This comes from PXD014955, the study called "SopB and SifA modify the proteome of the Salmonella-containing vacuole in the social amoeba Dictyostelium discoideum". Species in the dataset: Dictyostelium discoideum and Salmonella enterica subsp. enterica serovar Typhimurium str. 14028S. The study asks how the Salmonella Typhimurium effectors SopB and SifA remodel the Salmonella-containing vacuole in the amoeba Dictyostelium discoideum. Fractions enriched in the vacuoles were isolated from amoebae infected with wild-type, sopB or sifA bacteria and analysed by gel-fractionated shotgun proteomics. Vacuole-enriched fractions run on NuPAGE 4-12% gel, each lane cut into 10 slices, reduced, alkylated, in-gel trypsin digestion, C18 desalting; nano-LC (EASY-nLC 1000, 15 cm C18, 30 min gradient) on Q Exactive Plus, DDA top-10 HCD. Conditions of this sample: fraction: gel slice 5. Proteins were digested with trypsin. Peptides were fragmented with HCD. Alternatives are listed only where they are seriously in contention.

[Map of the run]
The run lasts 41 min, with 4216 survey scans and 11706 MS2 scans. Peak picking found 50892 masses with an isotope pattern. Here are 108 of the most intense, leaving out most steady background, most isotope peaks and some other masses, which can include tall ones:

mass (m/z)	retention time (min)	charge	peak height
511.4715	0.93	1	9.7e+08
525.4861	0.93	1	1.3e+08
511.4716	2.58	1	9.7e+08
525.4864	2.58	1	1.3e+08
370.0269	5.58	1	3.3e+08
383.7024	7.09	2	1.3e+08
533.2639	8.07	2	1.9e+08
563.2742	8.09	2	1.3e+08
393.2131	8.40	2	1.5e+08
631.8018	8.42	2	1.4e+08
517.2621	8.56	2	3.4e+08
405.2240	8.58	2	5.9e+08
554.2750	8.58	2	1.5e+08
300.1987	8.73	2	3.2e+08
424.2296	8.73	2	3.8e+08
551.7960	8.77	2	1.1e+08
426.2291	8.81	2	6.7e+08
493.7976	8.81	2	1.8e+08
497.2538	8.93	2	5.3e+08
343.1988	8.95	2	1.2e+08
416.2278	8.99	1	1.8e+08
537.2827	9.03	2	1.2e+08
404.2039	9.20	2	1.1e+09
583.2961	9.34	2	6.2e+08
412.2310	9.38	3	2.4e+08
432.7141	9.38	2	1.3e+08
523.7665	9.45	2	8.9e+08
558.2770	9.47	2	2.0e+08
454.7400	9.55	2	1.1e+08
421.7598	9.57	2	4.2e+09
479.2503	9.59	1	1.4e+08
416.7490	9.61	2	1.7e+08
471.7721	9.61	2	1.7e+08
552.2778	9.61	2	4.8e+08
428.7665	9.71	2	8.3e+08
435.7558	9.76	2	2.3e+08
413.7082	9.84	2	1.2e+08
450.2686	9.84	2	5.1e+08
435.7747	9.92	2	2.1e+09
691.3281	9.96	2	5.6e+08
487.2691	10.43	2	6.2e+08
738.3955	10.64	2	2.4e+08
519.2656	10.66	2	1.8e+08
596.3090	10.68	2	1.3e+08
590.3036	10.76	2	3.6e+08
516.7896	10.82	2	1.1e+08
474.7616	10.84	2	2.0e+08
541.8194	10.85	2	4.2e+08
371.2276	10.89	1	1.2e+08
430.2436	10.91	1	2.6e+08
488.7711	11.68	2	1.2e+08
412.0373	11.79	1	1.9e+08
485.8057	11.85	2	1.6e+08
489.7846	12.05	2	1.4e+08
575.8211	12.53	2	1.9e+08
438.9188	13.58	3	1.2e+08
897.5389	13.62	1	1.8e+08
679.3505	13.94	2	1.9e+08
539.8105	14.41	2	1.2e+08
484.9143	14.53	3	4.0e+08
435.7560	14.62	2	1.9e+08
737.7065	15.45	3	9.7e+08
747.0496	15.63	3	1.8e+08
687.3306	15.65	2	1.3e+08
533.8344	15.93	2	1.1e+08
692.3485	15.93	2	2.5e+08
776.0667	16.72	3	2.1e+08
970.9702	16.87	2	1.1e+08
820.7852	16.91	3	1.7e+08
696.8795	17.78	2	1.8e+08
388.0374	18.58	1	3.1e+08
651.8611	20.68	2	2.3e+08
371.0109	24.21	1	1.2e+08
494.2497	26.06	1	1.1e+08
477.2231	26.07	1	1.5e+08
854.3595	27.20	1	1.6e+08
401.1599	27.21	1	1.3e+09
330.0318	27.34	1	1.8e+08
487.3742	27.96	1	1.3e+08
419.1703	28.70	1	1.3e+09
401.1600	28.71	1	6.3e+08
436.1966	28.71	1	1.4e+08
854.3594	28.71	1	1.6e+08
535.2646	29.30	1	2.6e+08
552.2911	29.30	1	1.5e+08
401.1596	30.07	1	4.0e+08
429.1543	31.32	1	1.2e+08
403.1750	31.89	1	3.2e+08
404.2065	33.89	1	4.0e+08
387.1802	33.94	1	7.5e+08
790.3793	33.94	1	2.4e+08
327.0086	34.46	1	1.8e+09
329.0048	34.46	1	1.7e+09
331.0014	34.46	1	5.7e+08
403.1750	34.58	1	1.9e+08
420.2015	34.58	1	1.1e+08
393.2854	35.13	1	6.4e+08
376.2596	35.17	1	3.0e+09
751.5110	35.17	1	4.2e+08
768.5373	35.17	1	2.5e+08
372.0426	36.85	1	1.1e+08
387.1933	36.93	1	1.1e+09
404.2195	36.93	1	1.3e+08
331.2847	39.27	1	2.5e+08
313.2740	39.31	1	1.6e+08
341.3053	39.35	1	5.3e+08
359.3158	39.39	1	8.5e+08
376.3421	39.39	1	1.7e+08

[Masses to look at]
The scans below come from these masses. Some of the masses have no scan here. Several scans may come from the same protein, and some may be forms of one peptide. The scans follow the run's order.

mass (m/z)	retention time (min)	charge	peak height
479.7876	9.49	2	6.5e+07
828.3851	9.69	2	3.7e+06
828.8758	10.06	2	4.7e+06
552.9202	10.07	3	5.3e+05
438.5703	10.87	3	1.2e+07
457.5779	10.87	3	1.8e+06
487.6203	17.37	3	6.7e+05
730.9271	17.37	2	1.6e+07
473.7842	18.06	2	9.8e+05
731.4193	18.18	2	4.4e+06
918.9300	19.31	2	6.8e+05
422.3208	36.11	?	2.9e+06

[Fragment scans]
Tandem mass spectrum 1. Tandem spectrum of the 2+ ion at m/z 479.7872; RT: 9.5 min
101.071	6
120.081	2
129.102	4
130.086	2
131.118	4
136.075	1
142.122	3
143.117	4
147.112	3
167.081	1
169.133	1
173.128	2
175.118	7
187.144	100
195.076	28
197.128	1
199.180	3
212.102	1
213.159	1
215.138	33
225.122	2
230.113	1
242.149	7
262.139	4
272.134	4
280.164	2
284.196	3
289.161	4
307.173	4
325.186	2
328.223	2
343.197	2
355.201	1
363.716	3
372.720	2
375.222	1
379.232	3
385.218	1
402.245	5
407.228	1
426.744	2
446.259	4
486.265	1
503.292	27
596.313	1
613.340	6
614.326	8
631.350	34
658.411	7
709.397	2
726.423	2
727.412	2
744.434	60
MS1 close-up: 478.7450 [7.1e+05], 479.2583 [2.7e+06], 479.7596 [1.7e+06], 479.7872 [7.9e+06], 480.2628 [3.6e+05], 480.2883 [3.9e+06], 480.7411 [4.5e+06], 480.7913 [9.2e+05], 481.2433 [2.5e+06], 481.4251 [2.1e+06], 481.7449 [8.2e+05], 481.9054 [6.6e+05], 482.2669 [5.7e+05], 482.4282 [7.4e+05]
Best hit: TIIQTINR, almost certain, 99%
Source protein: Saposin B-type domain-containing protein (DDB_G0272785, Q86B07)
What each peak is: 187.144 a2 | 744.434 y6 | 631.350 y5 | 215.138 b2 | 503.292 y4 | 614.326 y5-17 | 175.118 y1 | 242.149 int. IQ | 101.071 immonium Q | 613.340 y5-18 | 402.245 y3 | 272.134 y2-17 | 289.161 y2 | 307.173 y5-18^2+ | 363.716 y6-18^2+ | 727.412 y6-17 | 343.197 int. IQT | 325.186 int. IQT-18 | 726.423 y6-18 | 328.223 b3 | 372.720 y6^2+ | 486.265 y4-17 | 385.218 y3-17 | 212.102 int. QT-18 | 197.128 b2-18 | 230.113 int. QT

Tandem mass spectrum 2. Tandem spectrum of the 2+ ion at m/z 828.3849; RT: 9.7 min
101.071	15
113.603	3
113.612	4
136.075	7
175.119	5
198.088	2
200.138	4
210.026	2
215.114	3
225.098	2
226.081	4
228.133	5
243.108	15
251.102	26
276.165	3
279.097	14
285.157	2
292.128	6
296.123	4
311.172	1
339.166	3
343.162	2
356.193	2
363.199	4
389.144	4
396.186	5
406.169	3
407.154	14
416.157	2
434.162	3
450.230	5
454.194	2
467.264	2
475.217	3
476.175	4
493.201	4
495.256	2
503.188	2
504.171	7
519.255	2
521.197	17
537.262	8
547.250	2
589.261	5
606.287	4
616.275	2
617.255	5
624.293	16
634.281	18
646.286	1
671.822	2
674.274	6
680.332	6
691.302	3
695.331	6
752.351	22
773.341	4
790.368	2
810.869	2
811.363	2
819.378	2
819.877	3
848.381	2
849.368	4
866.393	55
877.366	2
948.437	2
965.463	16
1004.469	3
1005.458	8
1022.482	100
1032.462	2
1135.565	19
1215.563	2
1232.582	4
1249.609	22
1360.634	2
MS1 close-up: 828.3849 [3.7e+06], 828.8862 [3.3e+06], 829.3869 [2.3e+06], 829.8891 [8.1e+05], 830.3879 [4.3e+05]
Best hit: DYQNLGVNGASSSSTR, almost certain, 99%
Source protein: Saposin B-type domain-containing protein (DDB_G0272785, Q86B07)
What each peak is: 1022.482 y11 | 866.393 y9 | 251.102 a2 | 752.351 y8 | 1249.609 y13 | 1135.565 y12 | 634.281 b5 | 521.197 b4 | 965.463 y10 | 624.293 y6 | 101.071 immonium Q | 243.108 int. QN | 407.154 b3 | 279.097 b2 | 537.262 y5 | 1005.458 y11-17 | 136.075 immonium Y | 504.171 b4-17 | 680.332 y14-18^2+ | 695.331 y7 | 292.128 int. YQ | 674.274 b6-17 | 450.230 y4 | 228.133 int. NL | 175.119 y1 | 617.255 b5-17 | 849.368 y9-17 | 773.341 b7-17 | 363.199 y3 | 1232.582 y13-17 | 606.287 y6-18 | 389.144 b3-18 | 493.201 a4 | 200.138 int. NL-28 | 1004.469 y11-18 | 406.169 int. YQN | 691.302 b6 | 276.165 y2 | 819.877 precursor-18^2+ iso1 | 215.114 int. QN-28 | 948.437 y10-17 | 1360.634 y14-17 | 356.193 int. QNL | 790.368 b7 | 848.381 y9-18 | 285.157 int. NLG | 616.275 b5-18 | 519.255 y5-18 | 819.378 precursor-18^2+ | 503.188 b4-18 | 1032.462 b10

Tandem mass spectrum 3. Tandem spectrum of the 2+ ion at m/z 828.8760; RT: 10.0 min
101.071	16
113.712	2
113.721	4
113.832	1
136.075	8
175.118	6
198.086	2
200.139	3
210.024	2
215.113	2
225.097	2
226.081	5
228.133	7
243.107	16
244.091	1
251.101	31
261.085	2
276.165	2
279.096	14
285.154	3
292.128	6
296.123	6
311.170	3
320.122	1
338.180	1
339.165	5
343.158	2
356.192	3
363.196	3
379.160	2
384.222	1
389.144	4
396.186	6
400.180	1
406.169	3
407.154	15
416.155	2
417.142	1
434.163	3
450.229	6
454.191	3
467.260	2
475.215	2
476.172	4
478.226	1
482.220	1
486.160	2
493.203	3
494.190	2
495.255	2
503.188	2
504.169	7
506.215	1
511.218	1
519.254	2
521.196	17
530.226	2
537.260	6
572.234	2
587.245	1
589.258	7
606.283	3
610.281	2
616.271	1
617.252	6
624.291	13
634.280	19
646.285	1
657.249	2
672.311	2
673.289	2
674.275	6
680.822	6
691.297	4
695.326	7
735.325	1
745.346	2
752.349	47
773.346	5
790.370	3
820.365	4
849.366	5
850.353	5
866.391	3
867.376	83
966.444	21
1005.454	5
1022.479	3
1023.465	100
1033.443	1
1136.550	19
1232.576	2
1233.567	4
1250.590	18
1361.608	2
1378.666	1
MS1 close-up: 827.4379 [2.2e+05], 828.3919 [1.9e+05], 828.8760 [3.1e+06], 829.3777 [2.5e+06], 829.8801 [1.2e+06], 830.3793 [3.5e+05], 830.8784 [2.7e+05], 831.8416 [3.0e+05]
Relative to scan 2, the neutral mass is about 0.98 Da heavier. Recurring here: scan 2's y1, y2, y3, y4, y5, y6, y7 and y8. Shifted by that mass: scan 2's b10 to 1033.443, y9 to 867.376, y10 to 966.444, y11 to 1023.465, y12 to 1136.550.
Best hit: DYQNLGVN(deam)GASSSSTR, almost certain, 99%
Source protein: Saposin B-type domain-containing protein (DDB_G0272785, Q86B07)
What each peak is: 1023.465 y11 | 867.376 y9 | 752.349 y8 | 251.101 a2 | 966.444 y10 | 1136.550 y12 | 634.280 b5 | 1250.590 y13 | 521.196 b4 | 243.107 int. QN | 101.071 immonium Q | 407.154 b3 | 279.096 b2 | 624.291 y6 | 136.075 immonium Y | 504.169 b4-17 | 695.326 y7 | 228.133 int. NL | 175.118 y1 | 680.822 y14-18^2+ | 537.260 y5 | 674.275 b6-17 | 292.128 int. YQ | 450.229 y4 | 617.252 b5-17 | 1005.454 y11-18 | 849.366 y9-18 | 773.346 b7-17 | 850.353 y9-17 | 389.144 b3-18 | 820.365 precursor-17^2+ | 1233.567 y13-17 | 691.297 b6 | 363.196 y3 | 356.192 int. QNL | 200.139 int. NL-28 | 406.169 int. YQN | 285.154 int. NLG | 606.283 y6-18 | 790.370 b7 | 493.203 a4 | 475.215 y10-17^2+ | 276.165 y2 | 261.085 b2-18 | 503.188 b4-18 | 215.113 int. QN-28 | 343.158 int. VN(deam)GA | 519.254 y5-18 | 379.160 a3 | 673.289 b6-18 | 1232.576 y13-18 | 244.091 int. N(deam)GA | 616.271 b5-18 | 1033.443 b10 | 384.222 int. NLGV | 735.325 y8-17

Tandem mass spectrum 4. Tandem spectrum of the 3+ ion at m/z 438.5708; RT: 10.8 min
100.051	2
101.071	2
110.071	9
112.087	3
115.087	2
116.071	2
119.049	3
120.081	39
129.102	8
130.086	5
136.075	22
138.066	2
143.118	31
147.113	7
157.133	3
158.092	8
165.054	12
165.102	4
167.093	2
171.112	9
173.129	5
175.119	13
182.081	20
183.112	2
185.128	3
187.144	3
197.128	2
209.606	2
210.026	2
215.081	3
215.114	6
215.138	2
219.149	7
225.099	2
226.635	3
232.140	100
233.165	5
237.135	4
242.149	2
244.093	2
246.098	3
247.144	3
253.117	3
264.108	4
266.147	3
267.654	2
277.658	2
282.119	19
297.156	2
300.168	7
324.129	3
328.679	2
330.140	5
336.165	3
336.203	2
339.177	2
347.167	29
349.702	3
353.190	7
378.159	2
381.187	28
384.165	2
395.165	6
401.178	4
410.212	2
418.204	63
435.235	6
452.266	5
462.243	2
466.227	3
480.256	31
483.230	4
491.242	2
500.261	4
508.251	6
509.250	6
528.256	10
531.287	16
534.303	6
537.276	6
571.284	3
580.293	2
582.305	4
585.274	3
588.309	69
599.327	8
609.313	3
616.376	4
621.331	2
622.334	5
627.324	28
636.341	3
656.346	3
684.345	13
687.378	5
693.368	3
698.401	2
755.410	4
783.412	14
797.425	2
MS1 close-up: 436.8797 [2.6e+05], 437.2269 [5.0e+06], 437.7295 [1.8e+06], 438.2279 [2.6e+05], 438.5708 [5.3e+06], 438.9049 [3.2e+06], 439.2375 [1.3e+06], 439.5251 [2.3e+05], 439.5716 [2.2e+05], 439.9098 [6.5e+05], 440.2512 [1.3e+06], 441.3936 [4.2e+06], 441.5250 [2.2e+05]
Best hit: GSHVVFVGLADGR, almost certain, 99%
Source protein: Saposin B-type domain-containing protein (DDB_G0272785, Q86B07)
What each peak is: 232.140 y2 | 588.309 y6 | 418.204 y4 | 120.081 immonium F | 480.256 b5 | 143.118 int. GL-28 | 347.167 y3 | 381.187 b4 | 627.324 b6 | 282.119 b3 | 531.287 y5 | 783.412 b8 | 175.119 y1 | 171.112 int. GL | 110.071 immonium H | 599.327 a6 | 158.092 y1-17 | 219.149 int. VF-28 | 353.190 a4 | 215.114 y2-17 | 687.378 y7 | 330.140 y3-17 | 264.108 b3-18 | 237.135 int. HV | 401.178 y4-17 | 157.133 int. LA-28 | 571.284 y6-17 | 609.313 b6-18 | 266.147 y5^2+ | 185.128 int. LA | 112.087 immonium R-17 | 247.144 int. VF | 462.243 b5-18 | 244.093 int. ADG | 242.149 int. GLA | 209.606 y4^2+ | 225.099 int. SH | 336.203 int. HVV

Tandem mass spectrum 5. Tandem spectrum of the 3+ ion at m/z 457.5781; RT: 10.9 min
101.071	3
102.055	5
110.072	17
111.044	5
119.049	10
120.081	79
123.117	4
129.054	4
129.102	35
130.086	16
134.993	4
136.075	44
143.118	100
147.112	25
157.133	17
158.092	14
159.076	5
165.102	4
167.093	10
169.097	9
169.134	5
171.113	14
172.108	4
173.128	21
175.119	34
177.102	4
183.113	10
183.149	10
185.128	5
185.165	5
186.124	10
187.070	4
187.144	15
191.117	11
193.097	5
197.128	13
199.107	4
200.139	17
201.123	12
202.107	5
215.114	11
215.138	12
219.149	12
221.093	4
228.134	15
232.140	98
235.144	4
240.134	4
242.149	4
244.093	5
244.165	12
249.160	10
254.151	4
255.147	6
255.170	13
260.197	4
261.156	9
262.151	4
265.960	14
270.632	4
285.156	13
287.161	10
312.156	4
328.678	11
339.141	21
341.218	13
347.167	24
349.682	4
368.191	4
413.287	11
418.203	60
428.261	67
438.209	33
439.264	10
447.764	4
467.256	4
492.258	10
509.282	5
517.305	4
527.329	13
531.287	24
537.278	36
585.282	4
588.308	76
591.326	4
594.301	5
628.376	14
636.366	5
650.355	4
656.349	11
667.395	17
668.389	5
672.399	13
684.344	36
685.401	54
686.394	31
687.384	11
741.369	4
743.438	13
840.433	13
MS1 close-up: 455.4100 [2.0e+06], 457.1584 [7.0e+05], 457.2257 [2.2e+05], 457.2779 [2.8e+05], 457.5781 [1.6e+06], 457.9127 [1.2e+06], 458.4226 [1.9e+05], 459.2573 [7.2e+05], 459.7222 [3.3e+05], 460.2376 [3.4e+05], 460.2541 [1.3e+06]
Best hit: (cam)-GSHVVFVGLADGR, about even, 40% or GSH(cam)VVFVGLADGR, less likely, 30% or anything else, less likely, 30%
Too few site-determining ions to place the modification firmly.
Source protein: Saposin B-type domain-containing protein (DDB_G0272785, Q86B07), if the peptide is right
What each peak is, taking the likeliest candidate: 232.140 y2 | 120.081 immonium F | 588.308 y6 | 418.203 y4 | 684.344 b6 | 537.278 b5 | 175.119 y1 | 438.209 b4 | 531.287 y5 | 347.167 y3 | 339.141 b3 | 110.072 immonium H | 158.092 y1-17 | 341.218 int. VGLA | 840.433 b8 | 215.114 y2-17 | 656.349 a6 | 244.093 int. ADG | 509.282 a5 | 467.256 y9^2+ | 242.149 int. GLA

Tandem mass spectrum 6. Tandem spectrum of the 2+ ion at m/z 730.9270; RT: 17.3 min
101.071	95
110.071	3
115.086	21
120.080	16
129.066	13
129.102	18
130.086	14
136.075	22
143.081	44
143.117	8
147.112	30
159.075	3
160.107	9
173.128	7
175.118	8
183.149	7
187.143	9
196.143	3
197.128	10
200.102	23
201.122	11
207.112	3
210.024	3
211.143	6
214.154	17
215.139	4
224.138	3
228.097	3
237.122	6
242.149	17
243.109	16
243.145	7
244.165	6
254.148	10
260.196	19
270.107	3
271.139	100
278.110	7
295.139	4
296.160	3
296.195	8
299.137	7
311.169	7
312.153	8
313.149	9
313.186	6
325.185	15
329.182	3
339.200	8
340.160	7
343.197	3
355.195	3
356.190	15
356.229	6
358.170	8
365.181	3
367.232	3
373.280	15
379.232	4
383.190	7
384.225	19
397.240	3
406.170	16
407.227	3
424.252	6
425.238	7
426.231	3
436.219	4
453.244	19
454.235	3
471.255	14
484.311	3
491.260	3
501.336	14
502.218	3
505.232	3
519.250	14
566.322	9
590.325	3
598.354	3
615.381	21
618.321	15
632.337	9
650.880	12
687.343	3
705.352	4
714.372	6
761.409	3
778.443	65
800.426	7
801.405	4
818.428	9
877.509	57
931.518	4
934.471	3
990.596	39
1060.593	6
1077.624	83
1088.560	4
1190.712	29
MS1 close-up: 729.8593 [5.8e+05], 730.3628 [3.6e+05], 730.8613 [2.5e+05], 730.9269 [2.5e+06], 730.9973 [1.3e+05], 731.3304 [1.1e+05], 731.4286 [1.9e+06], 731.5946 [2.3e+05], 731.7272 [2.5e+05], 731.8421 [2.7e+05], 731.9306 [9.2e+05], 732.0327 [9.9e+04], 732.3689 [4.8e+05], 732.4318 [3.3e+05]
Best hit: AAQLSLVYNQLIK, almost certain, 99%
Source protein: Saposin B-type domain-containing protein (DDB_G0272785, Q86B07)
What each peak is: 271.139 b3 | 101.071 immonium Q | 1077.624 y9 | 778.443 y6 | 877.509 y7 | 143.081 b2 | 990.596 y8 | 147.112 y1 | 1190.712 y10 | 200.102 int. AQ | 136.075 immonium Y | 115.086 a2 | 615.381 y5 | 384.225 b4 | 453.244 b5-18 | 260.196 y2 | 129.102 y1-18 | 242.149 int. QL | 214.154 int. QL-28 | 406.170 int. YNQ | 243.109 int. NQ | 373.280 y3 | 356.190 int. NQL | 519.250 int. YNQL | 130.086 y1-17 | 501.336 y4 | 471.255 b5 | 650.880 y11-18^2+ | 201.122 int. LS | 566.322 b6-18 | 173.128 int. LS-28 | 311.169 int. QLS-18 | 243.145 a3 | 278.110 int. YN | 313.186 int. AQL | 1060.593 y9-17 | 356.229 a4 | 1088.560 b10 | 484.311 y4-17 | 761.409 y6-17 | 329.182 int. QLS | 598.354 y5-17

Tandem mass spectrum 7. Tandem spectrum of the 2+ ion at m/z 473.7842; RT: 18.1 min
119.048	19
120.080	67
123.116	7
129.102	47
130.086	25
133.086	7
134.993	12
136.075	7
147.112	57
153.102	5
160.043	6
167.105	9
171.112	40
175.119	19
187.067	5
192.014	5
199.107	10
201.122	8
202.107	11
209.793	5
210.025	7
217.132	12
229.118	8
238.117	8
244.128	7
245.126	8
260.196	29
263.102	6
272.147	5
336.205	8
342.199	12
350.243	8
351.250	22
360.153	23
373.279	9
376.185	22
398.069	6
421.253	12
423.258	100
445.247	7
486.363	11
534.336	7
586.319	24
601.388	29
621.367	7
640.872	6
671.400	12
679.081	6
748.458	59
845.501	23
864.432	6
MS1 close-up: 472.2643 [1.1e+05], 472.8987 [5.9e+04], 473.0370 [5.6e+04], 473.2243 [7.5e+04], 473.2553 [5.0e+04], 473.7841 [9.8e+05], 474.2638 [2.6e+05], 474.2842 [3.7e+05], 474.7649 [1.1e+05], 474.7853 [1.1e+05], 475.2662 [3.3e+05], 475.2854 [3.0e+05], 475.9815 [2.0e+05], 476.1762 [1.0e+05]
Best hit: TPFDLLLK, almost certain, 99%
Source protein: Uncharacterized protein (DDB_G0286959, Q54L12)
What each peak is: 423.258 y7^2+ | 120.080 immonium F | 748.458 y6 | 147.112 y1 | 129.102 y1-18 | 171.112 a2 | 601.388 y5 | 260.196 y2 | 130.086 y1-17 | 586.319 int. PFDLL | 360.153 int. PFD | 845.501 y7 | 376.185 int. FDL | 217.132 int. PF-28 | 342.199 int. DLL | 486.363 y4 | 199.107 b2 | 373.279 y3 | 245.126 int. PF | 201.122 int. DL-28 | 229.118 int. DL | 263.102 int. FD

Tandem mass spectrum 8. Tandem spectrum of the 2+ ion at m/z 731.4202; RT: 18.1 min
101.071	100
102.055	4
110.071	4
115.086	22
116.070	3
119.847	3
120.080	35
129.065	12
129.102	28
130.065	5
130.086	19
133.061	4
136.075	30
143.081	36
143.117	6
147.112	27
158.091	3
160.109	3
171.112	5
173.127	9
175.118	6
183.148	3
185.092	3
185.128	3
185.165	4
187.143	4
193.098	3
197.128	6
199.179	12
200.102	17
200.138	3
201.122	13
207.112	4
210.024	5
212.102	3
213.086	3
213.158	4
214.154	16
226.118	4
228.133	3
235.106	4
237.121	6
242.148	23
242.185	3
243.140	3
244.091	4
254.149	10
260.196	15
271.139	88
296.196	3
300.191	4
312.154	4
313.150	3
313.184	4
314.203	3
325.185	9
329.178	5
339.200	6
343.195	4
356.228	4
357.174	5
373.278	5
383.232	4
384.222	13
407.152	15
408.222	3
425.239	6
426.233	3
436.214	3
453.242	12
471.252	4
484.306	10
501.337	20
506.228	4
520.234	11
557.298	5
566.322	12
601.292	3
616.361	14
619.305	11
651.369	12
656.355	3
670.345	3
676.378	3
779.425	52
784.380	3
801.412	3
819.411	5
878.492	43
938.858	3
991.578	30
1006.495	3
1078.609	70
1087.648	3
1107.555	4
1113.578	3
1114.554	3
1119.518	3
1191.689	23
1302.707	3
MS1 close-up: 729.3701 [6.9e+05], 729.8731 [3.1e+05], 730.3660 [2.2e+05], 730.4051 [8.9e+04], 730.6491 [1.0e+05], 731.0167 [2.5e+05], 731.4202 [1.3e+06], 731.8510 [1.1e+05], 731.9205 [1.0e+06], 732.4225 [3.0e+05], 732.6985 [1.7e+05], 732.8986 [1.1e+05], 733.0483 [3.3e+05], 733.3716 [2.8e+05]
Against scan 6, the neutral mass is about 0.99 Da heavier. The peaks in common include that scan's b2, b3, b4, b5, y1, y2, y3 and y4. Shifted by that mass: that scan's y5 to 616.361, y6 to 779.425, y7 to 878.492, y8 to 991.578, y9 to 1078.609.
Best hit: AAQLSLVYN(deam)QLIK, almost certain, 98%
Source protein: Saposin B-type domain-containing protein (DDB_G0272785, Q86B07)
What each peak is: 101.071 immonium Q | 271.139 b3 | 1078.609 y9 | 779.425 y6 | 878.492 y7 | 143.081 b2 | 991.578 y8 | 136.075 immonium Y | 129.102 y1-18 | 147.112 y1 | 1191.689 y10 | 242.148 int. QL | 115.086 a2 | 501.337 y4 | 130.086 y1-17 | 200.102 int. AQ | 214.154 int. QL-28 | 407.152 int. YN(deam)Q | 260.196 y2 | 616.361 y5 | 201.122 int. LS | 384.222 b4 | 566.322 b6-18 | 453.242 b5-18 | 651.369 y11-18^2+ | 520.234 int. YN(deam)QL | 484.306 y4-17 | 173.127 int. LS-28 | 329.178 int. QLS | 373.278 y3 | 357.174 int. N(deam)QL | 185.165 int. LV-28 | 471.252 b5 | 300.191 int. SLV | 313.184 int. AQL | 213.158 int. LV | 356.228 a4 | 244.091 int. N(deam)Q | 242.185 y2-18 | 296.196 int. LSL-18 | 314.203 int. LSL

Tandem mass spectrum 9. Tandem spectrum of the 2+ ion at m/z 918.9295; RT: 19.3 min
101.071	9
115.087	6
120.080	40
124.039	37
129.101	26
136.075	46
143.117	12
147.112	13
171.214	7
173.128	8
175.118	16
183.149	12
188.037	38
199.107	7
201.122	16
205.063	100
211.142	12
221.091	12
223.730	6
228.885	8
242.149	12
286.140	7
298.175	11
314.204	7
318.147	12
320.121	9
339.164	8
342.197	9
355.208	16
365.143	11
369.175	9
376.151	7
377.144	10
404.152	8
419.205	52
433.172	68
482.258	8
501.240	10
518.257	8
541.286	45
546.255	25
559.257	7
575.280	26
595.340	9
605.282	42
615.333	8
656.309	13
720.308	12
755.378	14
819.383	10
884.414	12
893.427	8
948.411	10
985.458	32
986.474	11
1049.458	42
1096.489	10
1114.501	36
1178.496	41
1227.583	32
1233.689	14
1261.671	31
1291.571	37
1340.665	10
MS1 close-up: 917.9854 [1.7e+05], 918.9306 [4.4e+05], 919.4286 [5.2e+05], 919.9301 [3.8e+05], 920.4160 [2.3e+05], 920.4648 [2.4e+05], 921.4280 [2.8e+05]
Best hit: GM(ox)IDILETEVDWPM(ox)R, almost certain, 99%
Source protein: Saposin B-type domain-containing protein (DDB_G0272785, Q86B07)
What each peak is: 205.063 b2 | 433.172 b4 | 419.205 y3 | 541.286 y4-64 | 605.282 y4 | 1049.458 y8 | 1178.496 y9 | 1291.571 y10 | 1114.501 y9-64 | 546.255 b5 | 355.208 y3-64 | 175.118 y1 | 755.378 y6-64 | 656.309 y5-64 | 318.147 b3 | 720.308 y5 | 884.414 y7-64 | 948.411 y7 | 819.383 y6 | 595.340 b6-64 | 369.175 b4-64 | 482.258 b5-64 | 518.257 a5 | 376.151 int. M(ox)ID

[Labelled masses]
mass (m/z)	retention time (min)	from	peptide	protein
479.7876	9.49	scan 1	TIIQTINR	Saposin B-type domain-containing protein (Q86B07)
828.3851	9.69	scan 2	DYQNLGVNGASSSSTR	Saposin B-type domain-containing protein (Q86B07)
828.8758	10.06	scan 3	DYQNLGVN(deam)GASSSSTR	Saposin B-type domain-containing protein (Q86B07)
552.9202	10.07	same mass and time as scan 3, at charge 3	DYQNLGVN(deam)GASSSSTR	Saposin B-type domain-containing protein (Q86B07)
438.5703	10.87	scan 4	GSHVVFVGLADGR	Saposin B-type domain-containing protein (Q86B07)
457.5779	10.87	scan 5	(cam)-GSHVVFVGLADGR (only a guess)	Saposin B-type domain-containing protein (Q86B07), if the peptide is right
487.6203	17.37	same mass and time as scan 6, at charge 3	AAQLSLVYNQLIK	Saposin B-type domain-containing protein (Q86B07)
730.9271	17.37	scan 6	AAQLSLVYNQLIK	Saposin B-type domain-containing protein (Q86B07)
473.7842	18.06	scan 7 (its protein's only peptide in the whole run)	TPFDLLLK	Uncharacterized protein (Q54L12) (rests on one peptide)
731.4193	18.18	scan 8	AAQLSLVYN(deam)QLIK	Saposin B-type domain-containing protein (Q86B07)
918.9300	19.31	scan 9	GM(ox)IDILETEVDWPM(ox)R	Saposin B-type domain-containing protein (Q86B07)
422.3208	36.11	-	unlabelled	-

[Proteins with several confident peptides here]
- Scans 1, 2, 3, 4, 6, 8 and 9: 5 peptides of Saposin B-type domain-containing protein (DDB_G0272785, Q86B07). These scans cover residues 283-297, 327-350, 403-415 and 465-477 of its 564 residues. Scan 5 may belong here too.